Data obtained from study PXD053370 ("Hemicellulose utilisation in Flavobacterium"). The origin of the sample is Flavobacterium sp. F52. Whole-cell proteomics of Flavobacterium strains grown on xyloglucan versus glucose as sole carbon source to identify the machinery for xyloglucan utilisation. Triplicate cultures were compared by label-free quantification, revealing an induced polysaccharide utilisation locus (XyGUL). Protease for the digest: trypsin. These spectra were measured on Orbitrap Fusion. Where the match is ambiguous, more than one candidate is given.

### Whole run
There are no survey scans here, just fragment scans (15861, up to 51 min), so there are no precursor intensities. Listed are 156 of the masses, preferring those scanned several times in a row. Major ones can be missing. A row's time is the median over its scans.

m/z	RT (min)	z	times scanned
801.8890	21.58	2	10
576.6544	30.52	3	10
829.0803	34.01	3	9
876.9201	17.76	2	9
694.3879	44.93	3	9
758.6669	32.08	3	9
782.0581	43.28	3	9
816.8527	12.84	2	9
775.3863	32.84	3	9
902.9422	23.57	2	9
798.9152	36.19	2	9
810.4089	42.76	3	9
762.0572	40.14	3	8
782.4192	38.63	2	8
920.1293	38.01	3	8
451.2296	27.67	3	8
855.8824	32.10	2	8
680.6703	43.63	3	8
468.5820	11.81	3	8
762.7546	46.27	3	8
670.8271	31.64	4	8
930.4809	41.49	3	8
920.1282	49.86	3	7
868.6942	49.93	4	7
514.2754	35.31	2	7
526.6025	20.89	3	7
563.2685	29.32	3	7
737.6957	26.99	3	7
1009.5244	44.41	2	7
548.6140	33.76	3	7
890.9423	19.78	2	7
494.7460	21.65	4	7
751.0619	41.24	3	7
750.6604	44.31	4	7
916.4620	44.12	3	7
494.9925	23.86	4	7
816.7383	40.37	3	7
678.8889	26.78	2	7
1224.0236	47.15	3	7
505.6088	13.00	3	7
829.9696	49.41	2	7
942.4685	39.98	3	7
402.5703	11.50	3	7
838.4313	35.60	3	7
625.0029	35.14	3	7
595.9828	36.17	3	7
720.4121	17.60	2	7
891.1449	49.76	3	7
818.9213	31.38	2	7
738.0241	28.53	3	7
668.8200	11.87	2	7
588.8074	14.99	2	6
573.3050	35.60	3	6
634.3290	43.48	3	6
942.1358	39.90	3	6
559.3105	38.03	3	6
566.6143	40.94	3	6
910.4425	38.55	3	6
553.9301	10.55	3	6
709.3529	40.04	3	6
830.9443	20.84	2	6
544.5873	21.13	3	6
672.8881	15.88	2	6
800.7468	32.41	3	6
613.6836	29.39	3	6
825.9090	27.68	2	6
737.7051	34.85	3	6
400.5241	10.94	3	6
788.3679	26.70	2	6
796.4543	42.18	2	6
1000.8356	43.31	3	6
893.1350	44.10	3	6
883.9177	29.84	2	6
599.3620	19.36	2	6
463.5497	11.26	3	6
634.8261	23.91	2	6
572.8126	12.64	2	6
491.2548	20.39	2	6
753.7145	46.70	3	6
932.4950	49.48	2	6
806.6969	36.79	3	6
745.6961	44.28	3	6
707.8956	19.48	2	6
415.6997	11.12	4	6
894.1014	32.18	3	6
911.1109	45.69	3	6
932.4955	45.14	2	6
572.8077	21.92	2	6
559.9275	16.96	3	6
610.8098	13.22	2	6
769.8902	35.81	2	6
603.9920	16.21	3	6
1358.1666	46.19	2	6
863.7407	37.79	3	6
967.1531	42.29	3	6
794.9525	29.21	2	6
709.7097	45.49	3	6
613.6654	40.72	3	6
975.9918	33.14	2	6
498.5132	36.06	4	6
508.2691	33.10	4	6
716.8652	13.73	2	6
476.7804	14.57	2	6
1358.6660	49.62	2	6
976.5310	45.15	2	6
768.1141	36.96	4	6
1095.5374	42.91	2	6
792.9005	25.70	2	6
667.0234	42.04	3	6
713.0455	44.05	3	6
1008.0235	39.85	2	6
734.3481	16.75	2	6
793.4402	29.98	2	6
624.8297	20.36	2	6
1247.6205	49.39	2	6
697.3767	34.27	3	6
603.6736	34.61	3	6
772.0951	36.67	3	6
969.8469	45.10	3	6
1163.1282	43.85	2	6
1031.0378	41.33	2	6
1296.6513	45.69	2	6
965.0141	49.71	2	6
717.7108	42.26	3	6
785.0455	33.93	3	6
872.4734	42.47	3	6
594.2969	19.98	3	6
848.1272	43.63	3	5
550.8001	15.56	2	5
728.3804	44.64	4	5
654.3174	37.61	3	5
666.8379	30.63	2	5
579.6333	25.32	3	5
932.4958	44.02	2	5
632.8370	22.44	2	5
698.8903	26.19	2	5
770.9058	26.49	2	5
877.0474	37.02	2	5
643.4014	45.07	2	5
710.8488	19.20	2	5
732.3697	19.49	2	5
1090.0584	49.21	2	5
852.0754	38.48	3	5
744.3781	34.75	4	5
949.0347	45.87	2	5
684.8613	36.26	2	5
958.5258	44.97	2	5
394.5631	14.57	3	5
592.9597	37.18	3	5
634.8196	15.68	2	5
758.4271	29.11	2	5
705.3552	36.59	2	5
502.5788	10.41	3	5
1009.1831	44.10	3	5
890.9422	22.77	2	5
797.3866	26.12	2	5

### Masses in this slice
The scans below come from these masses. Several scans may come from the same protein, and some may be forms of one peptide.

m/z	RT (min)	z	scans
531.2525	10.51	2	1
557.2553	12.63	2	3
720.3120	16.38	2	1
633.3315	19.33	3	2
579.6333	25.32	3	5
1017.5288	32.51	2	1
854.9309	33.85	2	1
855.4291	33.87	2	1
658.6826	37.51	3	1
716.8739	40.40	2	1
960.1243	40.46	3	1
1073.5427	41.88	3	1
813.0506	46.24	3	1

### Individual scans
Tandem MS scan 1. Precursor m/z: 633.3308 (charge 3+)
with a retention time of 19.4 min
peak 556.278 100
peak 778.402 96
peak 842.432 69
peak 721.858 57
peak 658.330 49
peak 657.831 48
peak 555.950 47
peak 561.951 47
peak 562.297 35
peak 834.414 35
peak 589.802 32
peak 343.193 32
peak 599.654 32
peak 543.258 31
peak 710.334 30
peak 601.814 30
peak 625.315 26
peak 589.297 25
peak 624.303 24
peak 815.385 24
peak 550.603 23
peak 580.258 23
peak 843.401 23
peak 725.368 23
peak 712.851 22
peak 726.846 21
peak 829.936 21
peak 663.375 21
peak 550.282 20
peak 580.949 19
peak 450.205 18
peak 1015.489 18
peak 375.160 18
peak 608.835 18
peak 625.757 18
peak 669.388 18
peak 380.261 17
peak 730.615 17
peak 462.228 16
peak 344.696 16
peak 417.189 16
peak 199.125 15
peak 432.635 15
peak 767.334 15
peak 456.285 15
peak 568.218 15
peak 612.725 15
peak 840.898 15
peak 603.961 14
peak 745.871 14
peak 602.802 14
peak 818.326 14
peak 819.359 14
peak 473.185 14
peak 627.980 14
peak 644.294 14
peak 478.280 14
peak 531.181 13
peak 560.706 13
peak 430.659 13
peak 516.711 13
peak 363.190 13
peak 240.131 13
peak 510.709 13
Likeliest peptide: unknown

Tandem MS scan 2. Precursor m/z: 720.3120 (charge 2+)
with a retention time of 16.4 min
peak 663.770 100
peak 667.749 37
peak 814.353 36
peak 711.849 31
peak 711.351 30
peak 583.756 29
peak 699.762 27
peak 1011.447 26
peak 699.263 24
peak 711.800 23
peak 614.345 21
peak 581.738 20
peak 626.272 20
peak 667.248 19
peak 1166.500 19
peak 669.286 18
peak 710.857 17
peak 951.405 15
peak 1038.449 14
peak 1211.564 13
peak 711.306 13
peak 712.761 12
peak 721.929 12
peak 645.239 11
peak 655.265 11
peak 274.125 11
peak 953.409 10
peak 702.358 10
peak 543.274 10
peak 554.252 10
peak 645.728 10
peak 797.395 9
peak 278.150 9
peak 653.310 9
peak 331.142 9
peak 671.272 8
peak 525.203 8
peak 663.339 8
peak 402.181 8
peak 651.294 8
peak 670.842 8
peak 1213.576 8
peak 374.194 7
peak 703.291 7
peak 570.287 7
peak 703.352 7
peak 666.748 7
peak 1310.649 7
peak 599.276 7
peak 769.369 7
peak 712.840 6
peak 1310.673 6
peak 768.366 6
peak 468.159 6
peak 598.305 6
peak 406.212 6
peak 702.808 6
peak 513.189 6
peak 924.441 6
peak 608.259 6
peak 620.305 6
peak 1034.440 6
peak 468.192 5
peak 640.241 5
Likeliest peptide: IC(cam)GASHYNMQMK 99%
Fragment ions: 278.150 y2 | 406.212 y3 | 651.294 y5 | 814.353 y6 | 951.405 y7 | 1038.449 y8 | 1166.500 y10 | 583.756 y10 2+ | 663.770 y11 2+ | 274.125 b2 | 331.142 b3 | 402.181 b4 | 626.272 b6 | 581.738 b10 2+ | 655.265 y11-NH3 2+ | 608.259 b6-H2O | 711.306 precursor-H2O 2+ | 711.800 precursor-NH3 2+

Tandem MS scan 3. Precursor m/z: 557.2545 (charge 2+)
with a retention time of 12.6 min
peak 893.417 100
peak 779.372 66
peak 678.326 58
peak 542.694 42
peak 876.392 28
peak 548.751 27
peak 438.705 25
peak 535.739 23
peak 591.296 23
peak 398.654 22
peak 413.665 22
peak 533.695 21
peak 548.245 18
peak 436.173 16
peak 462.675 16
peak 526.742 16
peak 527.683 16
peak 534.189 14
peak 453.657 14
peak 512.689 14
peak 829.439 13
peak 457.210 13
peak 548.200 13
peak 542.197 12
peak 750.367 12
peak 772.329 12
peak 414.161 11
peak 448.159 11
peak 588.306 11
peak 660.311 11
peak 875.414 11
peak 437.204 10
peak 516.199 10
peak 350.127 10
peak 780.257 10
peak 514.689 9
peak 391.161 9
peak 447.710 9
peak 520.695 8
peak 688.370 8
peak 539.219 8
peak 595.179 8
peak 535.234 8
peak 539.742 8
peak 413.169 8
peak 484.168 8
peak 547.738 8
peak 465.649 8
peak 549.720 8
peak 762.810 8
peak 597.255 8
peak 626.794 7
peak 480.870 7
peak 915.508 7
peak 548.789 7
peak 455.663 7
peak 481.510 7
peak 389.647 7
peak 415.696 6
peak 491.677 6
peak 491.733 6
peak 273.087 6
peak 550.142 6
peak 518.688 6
Likeliest peptide: GYNTSDEVTK 90%
Fragment ions: 591.296 y5 | 678.326 y6 | 779.372 y7 | 893.417 y8 | 660.311 y6-H2O | 875.414 y8-H2O | 876.392 y8-NH3 | 438.705 y8-NH3 2+ | 548.245 precursor-H2O 2+ | 548.751 precursor-NH3 2+

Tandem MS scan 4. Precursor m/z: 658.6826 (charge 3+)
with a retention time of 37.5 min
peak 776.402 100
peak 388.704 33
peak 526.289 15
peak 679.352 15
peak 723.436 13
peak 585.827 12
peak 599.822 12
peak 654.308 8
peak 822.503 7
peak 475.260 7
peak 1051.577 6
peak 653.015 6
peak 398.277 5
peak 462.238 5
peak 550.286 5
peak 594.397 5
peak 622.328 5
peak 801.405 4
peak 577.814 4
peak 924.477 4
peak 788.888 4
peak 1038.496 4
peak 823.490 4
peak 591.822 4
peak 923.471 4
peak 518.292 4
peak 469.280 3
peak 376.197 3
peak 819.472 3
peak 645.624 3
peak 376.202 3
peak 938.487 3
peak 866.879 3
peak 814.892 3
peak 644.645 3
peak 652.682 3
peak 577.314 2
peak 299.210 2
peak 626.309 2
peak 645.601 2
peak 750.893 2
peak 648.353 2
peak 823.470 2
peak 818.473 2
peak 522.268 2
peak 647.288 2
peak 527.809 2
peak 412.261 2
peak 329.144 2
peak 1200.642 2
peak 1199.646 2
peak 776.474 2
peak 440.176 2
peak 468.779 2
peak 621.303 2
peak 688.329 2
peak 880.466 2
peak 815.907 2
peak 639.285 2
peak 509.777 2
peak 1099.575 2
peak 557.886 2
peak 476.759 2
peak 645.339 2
Likeliest peptide: LGKVPVEVNDYPGFVANR 90%
Fragment ions: 923.471 y8 | 462.238 y8 2+ | 1038.496 y9 | 626.309 y11 2+ | 788.888 y14 2+ | 299.210 b3 | 398.277 b4 | 594.397 b6 | 723.436 b7 | 822.503 b8 | 468.779 b9 2+ | 1051.577 b10 | 526.289 b10 2+ | 652.682 precursor-H2O 3+ | 653.015 precursor-NH3 3+ | 329.144 internal VND | 654.308 internal PVEVND | 924.477 y8 isotope

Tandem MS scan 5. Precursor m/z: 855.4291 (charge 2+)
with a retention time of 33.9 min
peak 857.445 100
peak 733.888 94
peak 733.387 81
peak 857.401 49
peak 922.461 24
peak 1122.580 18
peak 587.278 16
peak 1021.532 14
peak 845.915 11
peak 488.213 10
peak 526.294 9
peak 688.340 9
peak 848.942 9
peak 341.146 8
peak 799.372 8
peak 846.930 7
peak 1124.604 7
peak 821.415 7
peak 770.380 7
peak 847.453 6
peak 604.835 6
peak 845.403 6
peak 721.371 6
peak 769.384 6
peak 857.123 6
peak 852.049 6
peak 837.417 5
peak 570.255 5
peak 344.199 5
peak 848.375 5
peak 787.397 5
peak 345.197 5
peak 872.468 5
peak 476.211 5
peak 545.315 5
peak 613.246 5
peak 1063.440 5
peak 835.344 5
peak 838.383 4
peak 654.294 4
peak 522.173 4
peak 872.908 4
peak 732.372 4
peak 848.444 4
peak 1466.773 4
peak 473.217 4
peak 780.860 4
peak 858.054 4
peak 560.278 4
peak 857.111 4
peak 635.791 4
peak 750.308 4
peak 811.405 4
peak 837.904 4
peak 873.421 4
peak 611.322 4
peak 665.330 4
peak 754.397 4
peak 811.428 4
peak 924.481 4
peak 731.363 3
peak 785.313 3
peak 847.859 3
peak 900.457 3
Likeliest peptide: NEPFVTVTTTNINMK picked at isotope +1 99%
Fragment ions: 821.415 y7 | 922.461 y8 | 1021.532 y9 | 1122.580 y10 | 611.322 y11 2+ | 733.387 y13 2+ | 341.146 b3 | 488.213 b4 | 587.278 b5 | 787.397 b7 | 570.255 b5-NH3 | 769.384 b7-H2O | 845.915 precursor-H2O 2+ | 344.199 internal PFV | 473.217 internal NINM | 733.888 y13 2+ isotope | 770.380 b7-H2O isotope

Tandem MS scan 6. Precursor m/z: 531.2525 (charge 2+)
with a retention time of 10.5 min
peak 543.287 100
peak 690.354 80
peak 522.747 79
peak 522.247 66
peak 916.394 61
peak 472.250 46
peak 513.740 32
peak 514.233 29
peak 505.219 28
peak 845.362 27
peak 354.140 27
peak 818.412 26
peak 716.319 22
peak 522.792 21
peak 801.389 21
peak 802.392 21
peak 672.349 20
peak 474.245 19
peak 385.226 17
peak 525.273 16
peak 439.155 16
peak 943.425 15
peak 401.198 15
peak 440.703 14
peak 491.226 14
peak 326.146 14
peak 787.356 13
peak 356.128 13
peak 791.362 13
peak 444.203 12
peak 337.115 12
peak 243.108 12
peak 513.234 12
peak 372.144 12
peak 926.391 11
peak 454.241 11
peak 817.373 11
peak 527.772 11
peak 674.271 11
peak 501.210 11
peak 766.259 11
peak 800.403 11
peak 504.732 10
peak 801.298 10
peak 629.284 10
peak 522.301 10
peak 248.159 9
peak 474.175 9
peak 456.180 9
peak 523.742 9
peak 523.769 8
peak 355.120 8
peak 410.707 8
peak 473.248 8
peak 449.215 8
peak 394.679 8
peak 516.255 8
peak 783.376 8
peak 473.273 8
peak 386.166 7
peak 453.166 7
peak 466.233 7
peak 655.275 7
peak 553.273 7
Likeliest peptide: ENQFASHTK 99%
Fragment ions: 248.159 y2 | 472.250 y4 | 543.287 y5 | 690.354 y6 | 818.412 y7 | 454.241 y4-H2O | 525.273 y5-H2O | 672.349 y6-H2O | 800.403 y7-H2O | 801.389 y7-NH3 | 401.198 y7-NH3 2+ | 354.140 b3-H2O | 355.120 b3-NH3 | 501.210 b4-H2O | 522.247 precursor-H2O 2+ | 243.108 internal NQ | 326.146 internal SHT | 522.747 precursor-H2O 2+ isotope | 802.392 y7-NH3 isotope

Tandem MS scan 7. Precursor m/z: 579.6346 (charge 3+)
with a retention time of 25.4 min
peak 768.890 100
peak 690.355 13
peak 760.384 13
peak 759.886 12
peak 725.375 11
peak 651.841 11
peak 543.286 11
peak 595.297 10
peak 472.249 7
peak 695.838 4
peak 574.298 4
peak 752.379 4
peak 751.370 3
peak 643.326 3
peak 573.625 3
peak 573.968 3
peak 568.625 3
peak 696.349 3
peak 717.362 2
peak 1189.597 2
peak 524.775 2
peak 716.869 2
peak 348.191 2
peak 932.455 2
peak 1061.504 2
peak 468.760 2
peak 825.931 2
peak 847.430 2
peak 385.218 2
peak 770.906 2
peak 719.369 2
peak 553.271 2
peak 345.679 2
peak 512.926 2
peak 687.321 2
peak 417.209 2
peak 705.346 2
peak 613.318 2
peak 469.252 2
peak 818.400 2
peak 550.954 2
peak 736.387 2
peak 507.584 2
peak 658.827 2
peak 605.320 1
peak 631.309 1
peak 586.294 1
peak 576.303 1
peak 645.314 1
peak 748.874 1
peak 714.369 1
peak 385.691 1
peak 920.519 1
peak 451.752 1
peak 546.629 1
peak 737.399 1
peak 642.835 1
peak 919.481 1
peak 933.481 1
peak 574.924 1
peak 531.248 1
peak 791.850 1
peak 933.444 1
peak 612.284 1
Against scan 6, the neutral mass is about 675.39 Da heavier. The peaks in common include that scan's y4, y5 and y6.
Likeliest peptide: SISFLKENQFASHTK 99%
Fragment ions: 385.218 y3 | 472.249 y4 | 543.286 y5 | 690.355 y6 | 345.679 y6 2+ | 932.455 y8 | 1061.504 y9 | 531.248 y9 2+ | 1189.597 y10 | 595.297 y10 2+ | 651.841 y11 2+ | 725.375 y12 2+ | 768.890 y13 2+ | 512.926 y13 3+ | 919.481 b8 | 586.294 y10-H2O 2+ | 642.835 y11-H2O 2+ | 643.326 y11-NH3 2+ | 716.869 y12-NH3 2+ | 759.886 y13-H2O 2+ | 760.384 y13-NH3 2+ | 417.209 b4-H2O | 573.625 precursor-H2O 3+ | 348.191 internal ISF

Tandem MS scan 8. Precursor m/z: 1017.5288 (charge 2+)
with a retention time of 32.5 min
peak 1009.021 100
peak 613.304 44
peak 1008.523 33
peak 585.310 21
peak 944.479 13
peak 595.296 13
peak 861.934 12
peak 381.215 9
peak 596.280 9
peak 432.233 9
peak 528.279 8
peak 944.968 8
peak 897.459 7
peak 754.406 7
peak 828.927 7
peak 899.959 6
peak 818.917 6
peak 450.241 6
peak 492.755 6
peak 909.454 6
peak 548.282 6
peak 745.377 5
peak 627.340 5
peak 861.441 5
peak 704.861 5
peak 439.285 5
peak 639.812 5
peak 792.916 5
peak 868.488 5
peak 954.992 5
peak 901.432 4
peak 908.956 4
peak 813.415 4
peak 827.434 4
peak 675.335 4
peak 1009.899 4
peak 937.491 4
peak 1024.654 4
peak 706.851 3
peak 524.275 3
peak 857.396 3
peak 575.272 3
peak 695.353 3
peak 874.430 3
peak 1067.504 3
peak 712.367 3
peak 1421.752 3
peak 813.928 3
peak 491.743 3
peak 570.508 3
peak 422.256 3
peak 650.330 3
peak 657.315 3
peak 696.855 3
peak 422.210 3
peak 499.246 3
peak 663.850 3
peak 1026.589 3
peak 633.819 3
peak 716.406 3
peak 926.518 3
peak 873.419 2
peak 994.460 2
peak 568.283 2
Likeliest peptide: QLAHYPYHVGQIVFYAK 98%
Fragment ions: 381.215 y3 | 528.279 y4 | 627.340 y5 | 868.488 y7 | 1421.752 y12 | 792.916 y13 2+ | 861.441 y14 2+ | 450.241 b4 | 613.304 b5 | 873.419 b7 | 827.434 b14 2+ | 908.956 b15 2+ | 944.479 b16 2+ | 944.968 y16-NH3 2+ | 432.233 b4-H2O | 595.296 b5-H2O | 596.280 b5-NH3 | 575.272 b10-NH3 2+ | 695.353 b12-H2O 2+ | 745.377 b13-NH3 2+ | 818.917 b14-NH3 2+ | 899.959 b15-H2O 2+ | 585.310 a5 | 1008.523 precursor-H2O 2+ | 1009.021 precursor-NH3 2+ | 422.210 internal HVGQ | 909.454 b15 2+ isotope

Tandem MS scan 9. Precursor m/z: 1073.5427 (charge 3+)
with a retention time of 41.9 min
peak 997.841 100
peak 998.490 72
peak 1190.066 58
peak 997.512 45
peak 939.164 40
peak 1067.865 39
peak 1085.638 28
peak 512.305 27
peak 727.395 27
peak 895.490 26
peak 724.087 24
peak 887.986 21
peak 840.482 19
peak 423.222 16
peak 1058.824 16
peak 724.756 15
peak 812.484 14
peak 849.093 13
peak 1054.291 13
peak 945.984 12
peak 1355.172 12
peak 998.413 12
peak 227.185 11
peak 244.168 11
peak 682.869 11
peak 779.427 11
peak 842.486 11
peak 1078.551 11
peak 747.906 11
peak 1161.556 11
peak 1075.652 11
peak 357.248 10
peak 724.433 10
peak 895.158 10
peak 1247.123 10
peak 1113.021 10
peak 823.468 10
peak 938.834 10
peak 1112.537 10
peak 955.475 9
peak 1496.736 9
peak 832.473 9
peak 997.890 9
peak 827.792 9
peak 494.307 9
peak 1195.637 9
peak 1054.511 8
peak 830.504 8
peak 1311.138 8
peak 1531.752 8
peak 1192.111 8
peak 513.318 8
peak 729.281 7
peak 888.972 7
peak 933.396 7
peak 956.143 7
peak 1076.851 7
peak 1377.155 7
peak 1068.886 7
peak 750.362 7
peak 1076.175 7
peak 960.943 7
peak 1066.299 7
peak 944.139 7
Likeliest peptide: LIEGVNTLGVDMSDPNAQDDIVVSELHIPK 90%
Fragment ions: 244.168 y2 | 357.248 y3 | 494.307 y4 | 823.468 y7 | 682.869 y12 2+ | 887.986 y16 2+ | 1054.511 y19 2+ | 1161.556 y21 2+ | 1190.066 y22 2+ | 1496.736 y28 2+ | 512.305 b5 | 727.395 b7 | 840.482 b8 | 812.484 a8 | 1067.865 precursor-NH3 3+

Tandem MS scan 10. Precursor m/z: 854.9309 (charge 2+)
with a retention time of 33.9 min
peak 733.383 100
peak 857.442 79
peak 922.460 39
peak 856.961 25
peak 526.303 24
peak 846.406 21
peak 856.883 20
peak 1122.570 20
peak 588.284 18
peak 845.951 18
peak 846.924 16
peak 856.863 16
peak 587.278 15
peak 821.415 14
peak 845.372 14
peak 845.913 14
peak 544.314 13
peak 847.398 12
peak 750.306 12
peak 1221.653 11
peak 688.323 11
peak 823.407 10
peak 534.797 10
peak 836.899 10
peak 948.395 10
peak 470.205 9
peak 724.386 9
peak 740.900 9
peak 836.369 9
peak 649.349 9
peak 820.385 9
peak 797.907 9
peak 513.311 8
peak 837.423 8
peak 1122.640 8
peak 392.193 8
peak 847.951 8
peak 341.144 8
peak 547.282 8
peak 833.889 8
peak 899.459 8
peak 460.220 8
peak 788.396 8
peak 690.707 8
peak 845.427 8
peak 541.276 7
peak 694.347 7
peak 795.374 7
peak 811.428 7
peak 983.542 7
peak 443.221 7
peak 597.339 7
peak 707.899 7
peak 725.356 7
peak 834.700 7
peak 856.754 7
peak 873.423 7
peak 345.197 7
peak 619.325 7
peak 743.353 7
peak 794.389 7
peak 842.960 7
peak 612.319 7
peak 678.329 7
Likeliest peptide: NEPFVTVTTTNINMK 99%
Fragment ions: 392.193 y3 | 619.325 y5 | 821.415 y7 | 922.460 y8 | 1122.570 y10 | 1221.653 y11 | 733.383 y13 2+ | 797.907 y14 2+ | 341.144 b3 | 587.278 b5 | 688.323 b6 | 724.386 y13-H2O 2+ | 470.205 b4-H2O | 845.913 precursor-H2O 2+ | 846.406 precursor-NH3 2+ | 443.221 internal TNIN

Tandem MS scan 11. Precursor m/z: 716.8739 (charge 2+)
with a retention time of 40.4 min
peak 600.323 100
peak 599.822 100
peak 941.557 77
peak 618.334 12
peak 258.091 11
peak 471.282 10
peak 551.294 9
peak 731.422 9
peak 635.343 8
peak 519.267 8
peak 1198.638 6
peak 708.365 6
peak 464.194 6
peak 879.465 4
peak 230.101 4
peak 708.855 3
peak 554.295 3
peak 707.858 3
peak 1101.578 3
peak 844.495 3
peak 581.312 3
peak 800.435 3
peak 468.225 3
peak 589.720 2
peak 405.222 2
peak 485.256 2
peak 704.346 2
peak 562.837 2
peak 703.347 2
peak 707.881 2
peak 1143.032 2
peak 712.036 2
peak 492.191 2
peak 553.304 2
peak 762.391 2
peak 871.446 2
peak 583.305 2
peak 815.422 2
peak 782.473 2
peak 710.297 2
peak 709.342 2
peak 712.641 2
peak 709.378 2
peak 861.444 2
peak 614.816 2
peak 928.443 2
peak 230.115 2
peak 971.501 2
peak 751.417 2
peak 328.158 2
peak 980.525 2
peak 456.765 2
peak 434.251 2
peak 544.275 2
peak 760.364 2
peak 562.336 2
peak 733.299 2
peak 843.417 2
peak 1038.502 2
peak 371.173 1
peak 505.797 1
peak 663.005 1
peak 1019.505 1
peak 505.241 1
Likeliest peptide: YAPC(cam)PLLVNMVR 99%
Fragment ions: 405.222 y3 | 519.267 y4 | 618.334 y5 | 731.422 y6 | 844.495 y7 | 941.557 y8 | 471.282 y8 2+ | 1101.578 y9 | 551.294 y9 2+ | 1198.638 y10 | 599.822 y10 2+ | 635.343 y11 2+ | 492.191 b4 | 815.422 b7 | 464.194 a4 | 707.881 precursor-H2O 2+ | 708.365 precursor-NH3 2+ | 258.091 internal PC(cam) | 371.173 internal C(cam)PL | 468.225 internal PC(cam)PL | 581.312 internal PC(cam)PLL | 600.323 y10 2+ isotope

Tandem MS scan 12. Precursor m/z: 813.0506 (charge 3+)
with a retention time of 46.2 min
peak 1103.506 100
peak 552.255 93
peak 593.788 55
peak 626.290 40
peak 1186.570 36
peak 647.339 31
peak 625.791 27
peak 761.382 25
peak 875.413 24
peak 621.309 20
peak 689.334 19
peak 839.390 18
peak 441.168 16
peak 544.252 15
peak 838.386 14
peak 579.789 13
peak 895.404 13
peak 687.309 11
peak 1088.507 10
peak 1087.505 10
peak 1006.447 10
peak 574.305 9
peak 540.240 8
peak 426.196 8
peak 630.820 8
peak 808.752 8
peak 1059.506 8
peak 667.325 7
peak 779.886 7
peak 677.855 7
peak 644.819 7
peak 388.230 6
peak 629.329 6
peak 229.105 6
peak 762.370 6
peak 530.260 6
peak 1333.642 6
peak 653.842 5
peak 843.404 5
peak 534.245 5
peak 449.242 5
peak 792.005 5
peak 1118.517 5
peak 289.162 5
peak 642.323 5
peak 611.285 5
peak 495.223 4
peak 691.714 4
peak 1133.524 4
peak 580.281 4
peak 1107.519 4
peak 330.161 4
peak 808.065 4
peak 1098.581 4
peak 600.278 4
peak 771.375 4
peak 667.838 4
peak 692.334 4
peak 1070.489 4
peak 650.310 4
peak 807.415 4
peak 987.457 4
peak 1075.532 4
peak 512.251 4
Likeliest peptide: VTEFGINPDNVFPMWDWVGGR picked at isotope +1 90%
Fragment ions: 289.162 y3 | 388.230 y4 | 574.305 y5 | 689.334 y6 | 875.413 y7 | 1006.447 y8 | 1103.506 y9 | 552.255 y9 2+ | 625.791 y10 2+ | 838.386 y14 2+ | 895.404 y15 2+ | 1118.517 y19 2+ | 330.161 b3 | 647.339 b6 | 761.382 b7 | 1087.505 b10 | 1186.570 b11 | 1333.642 b12 | 495.223 y8-NH3 2+ | 629.329 b6-H2O | 1070.489 b10-NH3 | 1059.506 a10 | 426.196 internal PDNV | 441.168 internal NPDN | 626.290 y10 2+ isotope | 1088.507 b10 isotope

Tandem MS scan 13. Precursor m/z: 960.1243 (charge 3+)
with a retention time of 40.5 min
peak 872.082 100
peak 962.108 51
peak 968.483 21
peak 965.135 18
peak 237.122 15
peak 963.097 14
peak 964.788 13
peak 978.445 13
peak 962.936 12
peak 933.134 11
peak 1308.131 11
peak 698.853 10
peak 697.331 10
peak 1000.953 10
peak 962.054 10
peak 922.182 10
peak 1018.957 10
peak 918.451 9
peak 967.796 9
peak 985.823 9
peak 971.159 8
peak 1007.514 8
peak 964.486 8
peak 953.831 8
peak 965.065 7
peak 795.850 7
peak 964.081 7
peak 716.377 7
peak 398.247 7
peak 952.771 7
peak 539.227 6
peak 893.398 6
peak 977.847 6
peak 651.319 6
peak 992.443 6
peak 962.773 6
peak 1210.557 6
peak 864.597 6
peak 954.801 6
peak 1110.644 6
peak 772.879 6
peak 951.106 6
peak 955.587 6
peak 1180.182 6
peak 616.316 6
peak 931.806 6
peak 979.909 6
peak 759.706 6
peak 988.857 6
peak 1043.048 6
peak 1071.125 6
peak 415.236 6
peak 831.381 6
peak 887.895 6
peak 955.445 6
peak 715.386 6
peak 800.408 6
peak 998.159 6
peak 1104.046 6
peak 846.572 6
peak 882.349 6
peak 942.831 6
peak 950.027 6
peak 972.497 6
Likeliest peptide: TYPVVEMEFHPEANQVEYVIC(cam)PAR 60%
Fragment ions: 616.316 y5 | 715.386 y6 | 1007.514 y8 | 872.082 y22 3+ | 1000.953 b17 2+ | 992.443 b17-NH3 2+ | 237.122 a2

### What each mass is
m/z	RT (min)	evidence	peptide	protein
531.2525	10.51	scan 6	ENQFASHTK	argC
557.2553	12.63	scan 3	GYNTSDEVTK	mmgB
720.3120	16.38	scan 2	IC(cam)GASHYNMQMK	cytochrome-c oxidase (A0A444VUA0)
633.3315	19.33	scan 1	not assigned	-
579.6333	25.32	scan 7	SISFLKENQFASHTK	argC
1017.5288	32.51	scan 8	QLAHYPYHVGQIVFYAK	DUF1572 multi-domain protein (A0A444VTN6)
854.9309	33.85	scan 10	NEPFVTVTTTNINMK	argC
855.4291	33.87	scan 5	NEPFVTVTTTNINMK picked at isotope +1	argC
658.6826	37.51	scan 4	LGKVPVEVNDYPGFVANR	mmgB
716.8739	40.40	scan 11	YAPC(cam)PLLVNMVR	mmgB
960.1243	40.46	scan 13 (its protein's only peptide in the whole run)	TYPVVEMEFHPEANQVEYVIC(cam)PAR (uncertain)	purK, if the peptide is right (rests on one peptide)
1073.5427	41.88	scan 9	LIEGVNTLGVDMSDPNAQDDIVVSELHIPK	cytochrome-c oxidase (A0A444VUA0)
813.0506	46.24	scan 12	VTEFGINPDNVFPMWDWVGGR picked at isotope +1	-

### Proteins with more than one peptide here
- Scans 2 and 9: 2 peptides of cytochrome-c oxidase (NU08_3814, A0A444VUA0, Flavobacterium anhuiense). These scans cover residues 196-225 and 318-329 of its 396 residues.
- Scans 3, 4 and 11: 3 peptides of 3-hydroxybutyryl-CoA dehydrogenase (mmgB, A0AAC9D5T0, Flavobacterium anhuiense). These scans cover residues 155-164, 173-190 and 255-266 of its 295 residues.
- Scans 5, 6, 7 and 10: 3 peptides of N-acetyl-gamma-glutamyl-phosphate reductase (argC, A0A444VZZ2, Flavobacterium anhuiense). These scans cover residues 77-91 and 252-266 of its 325 residues.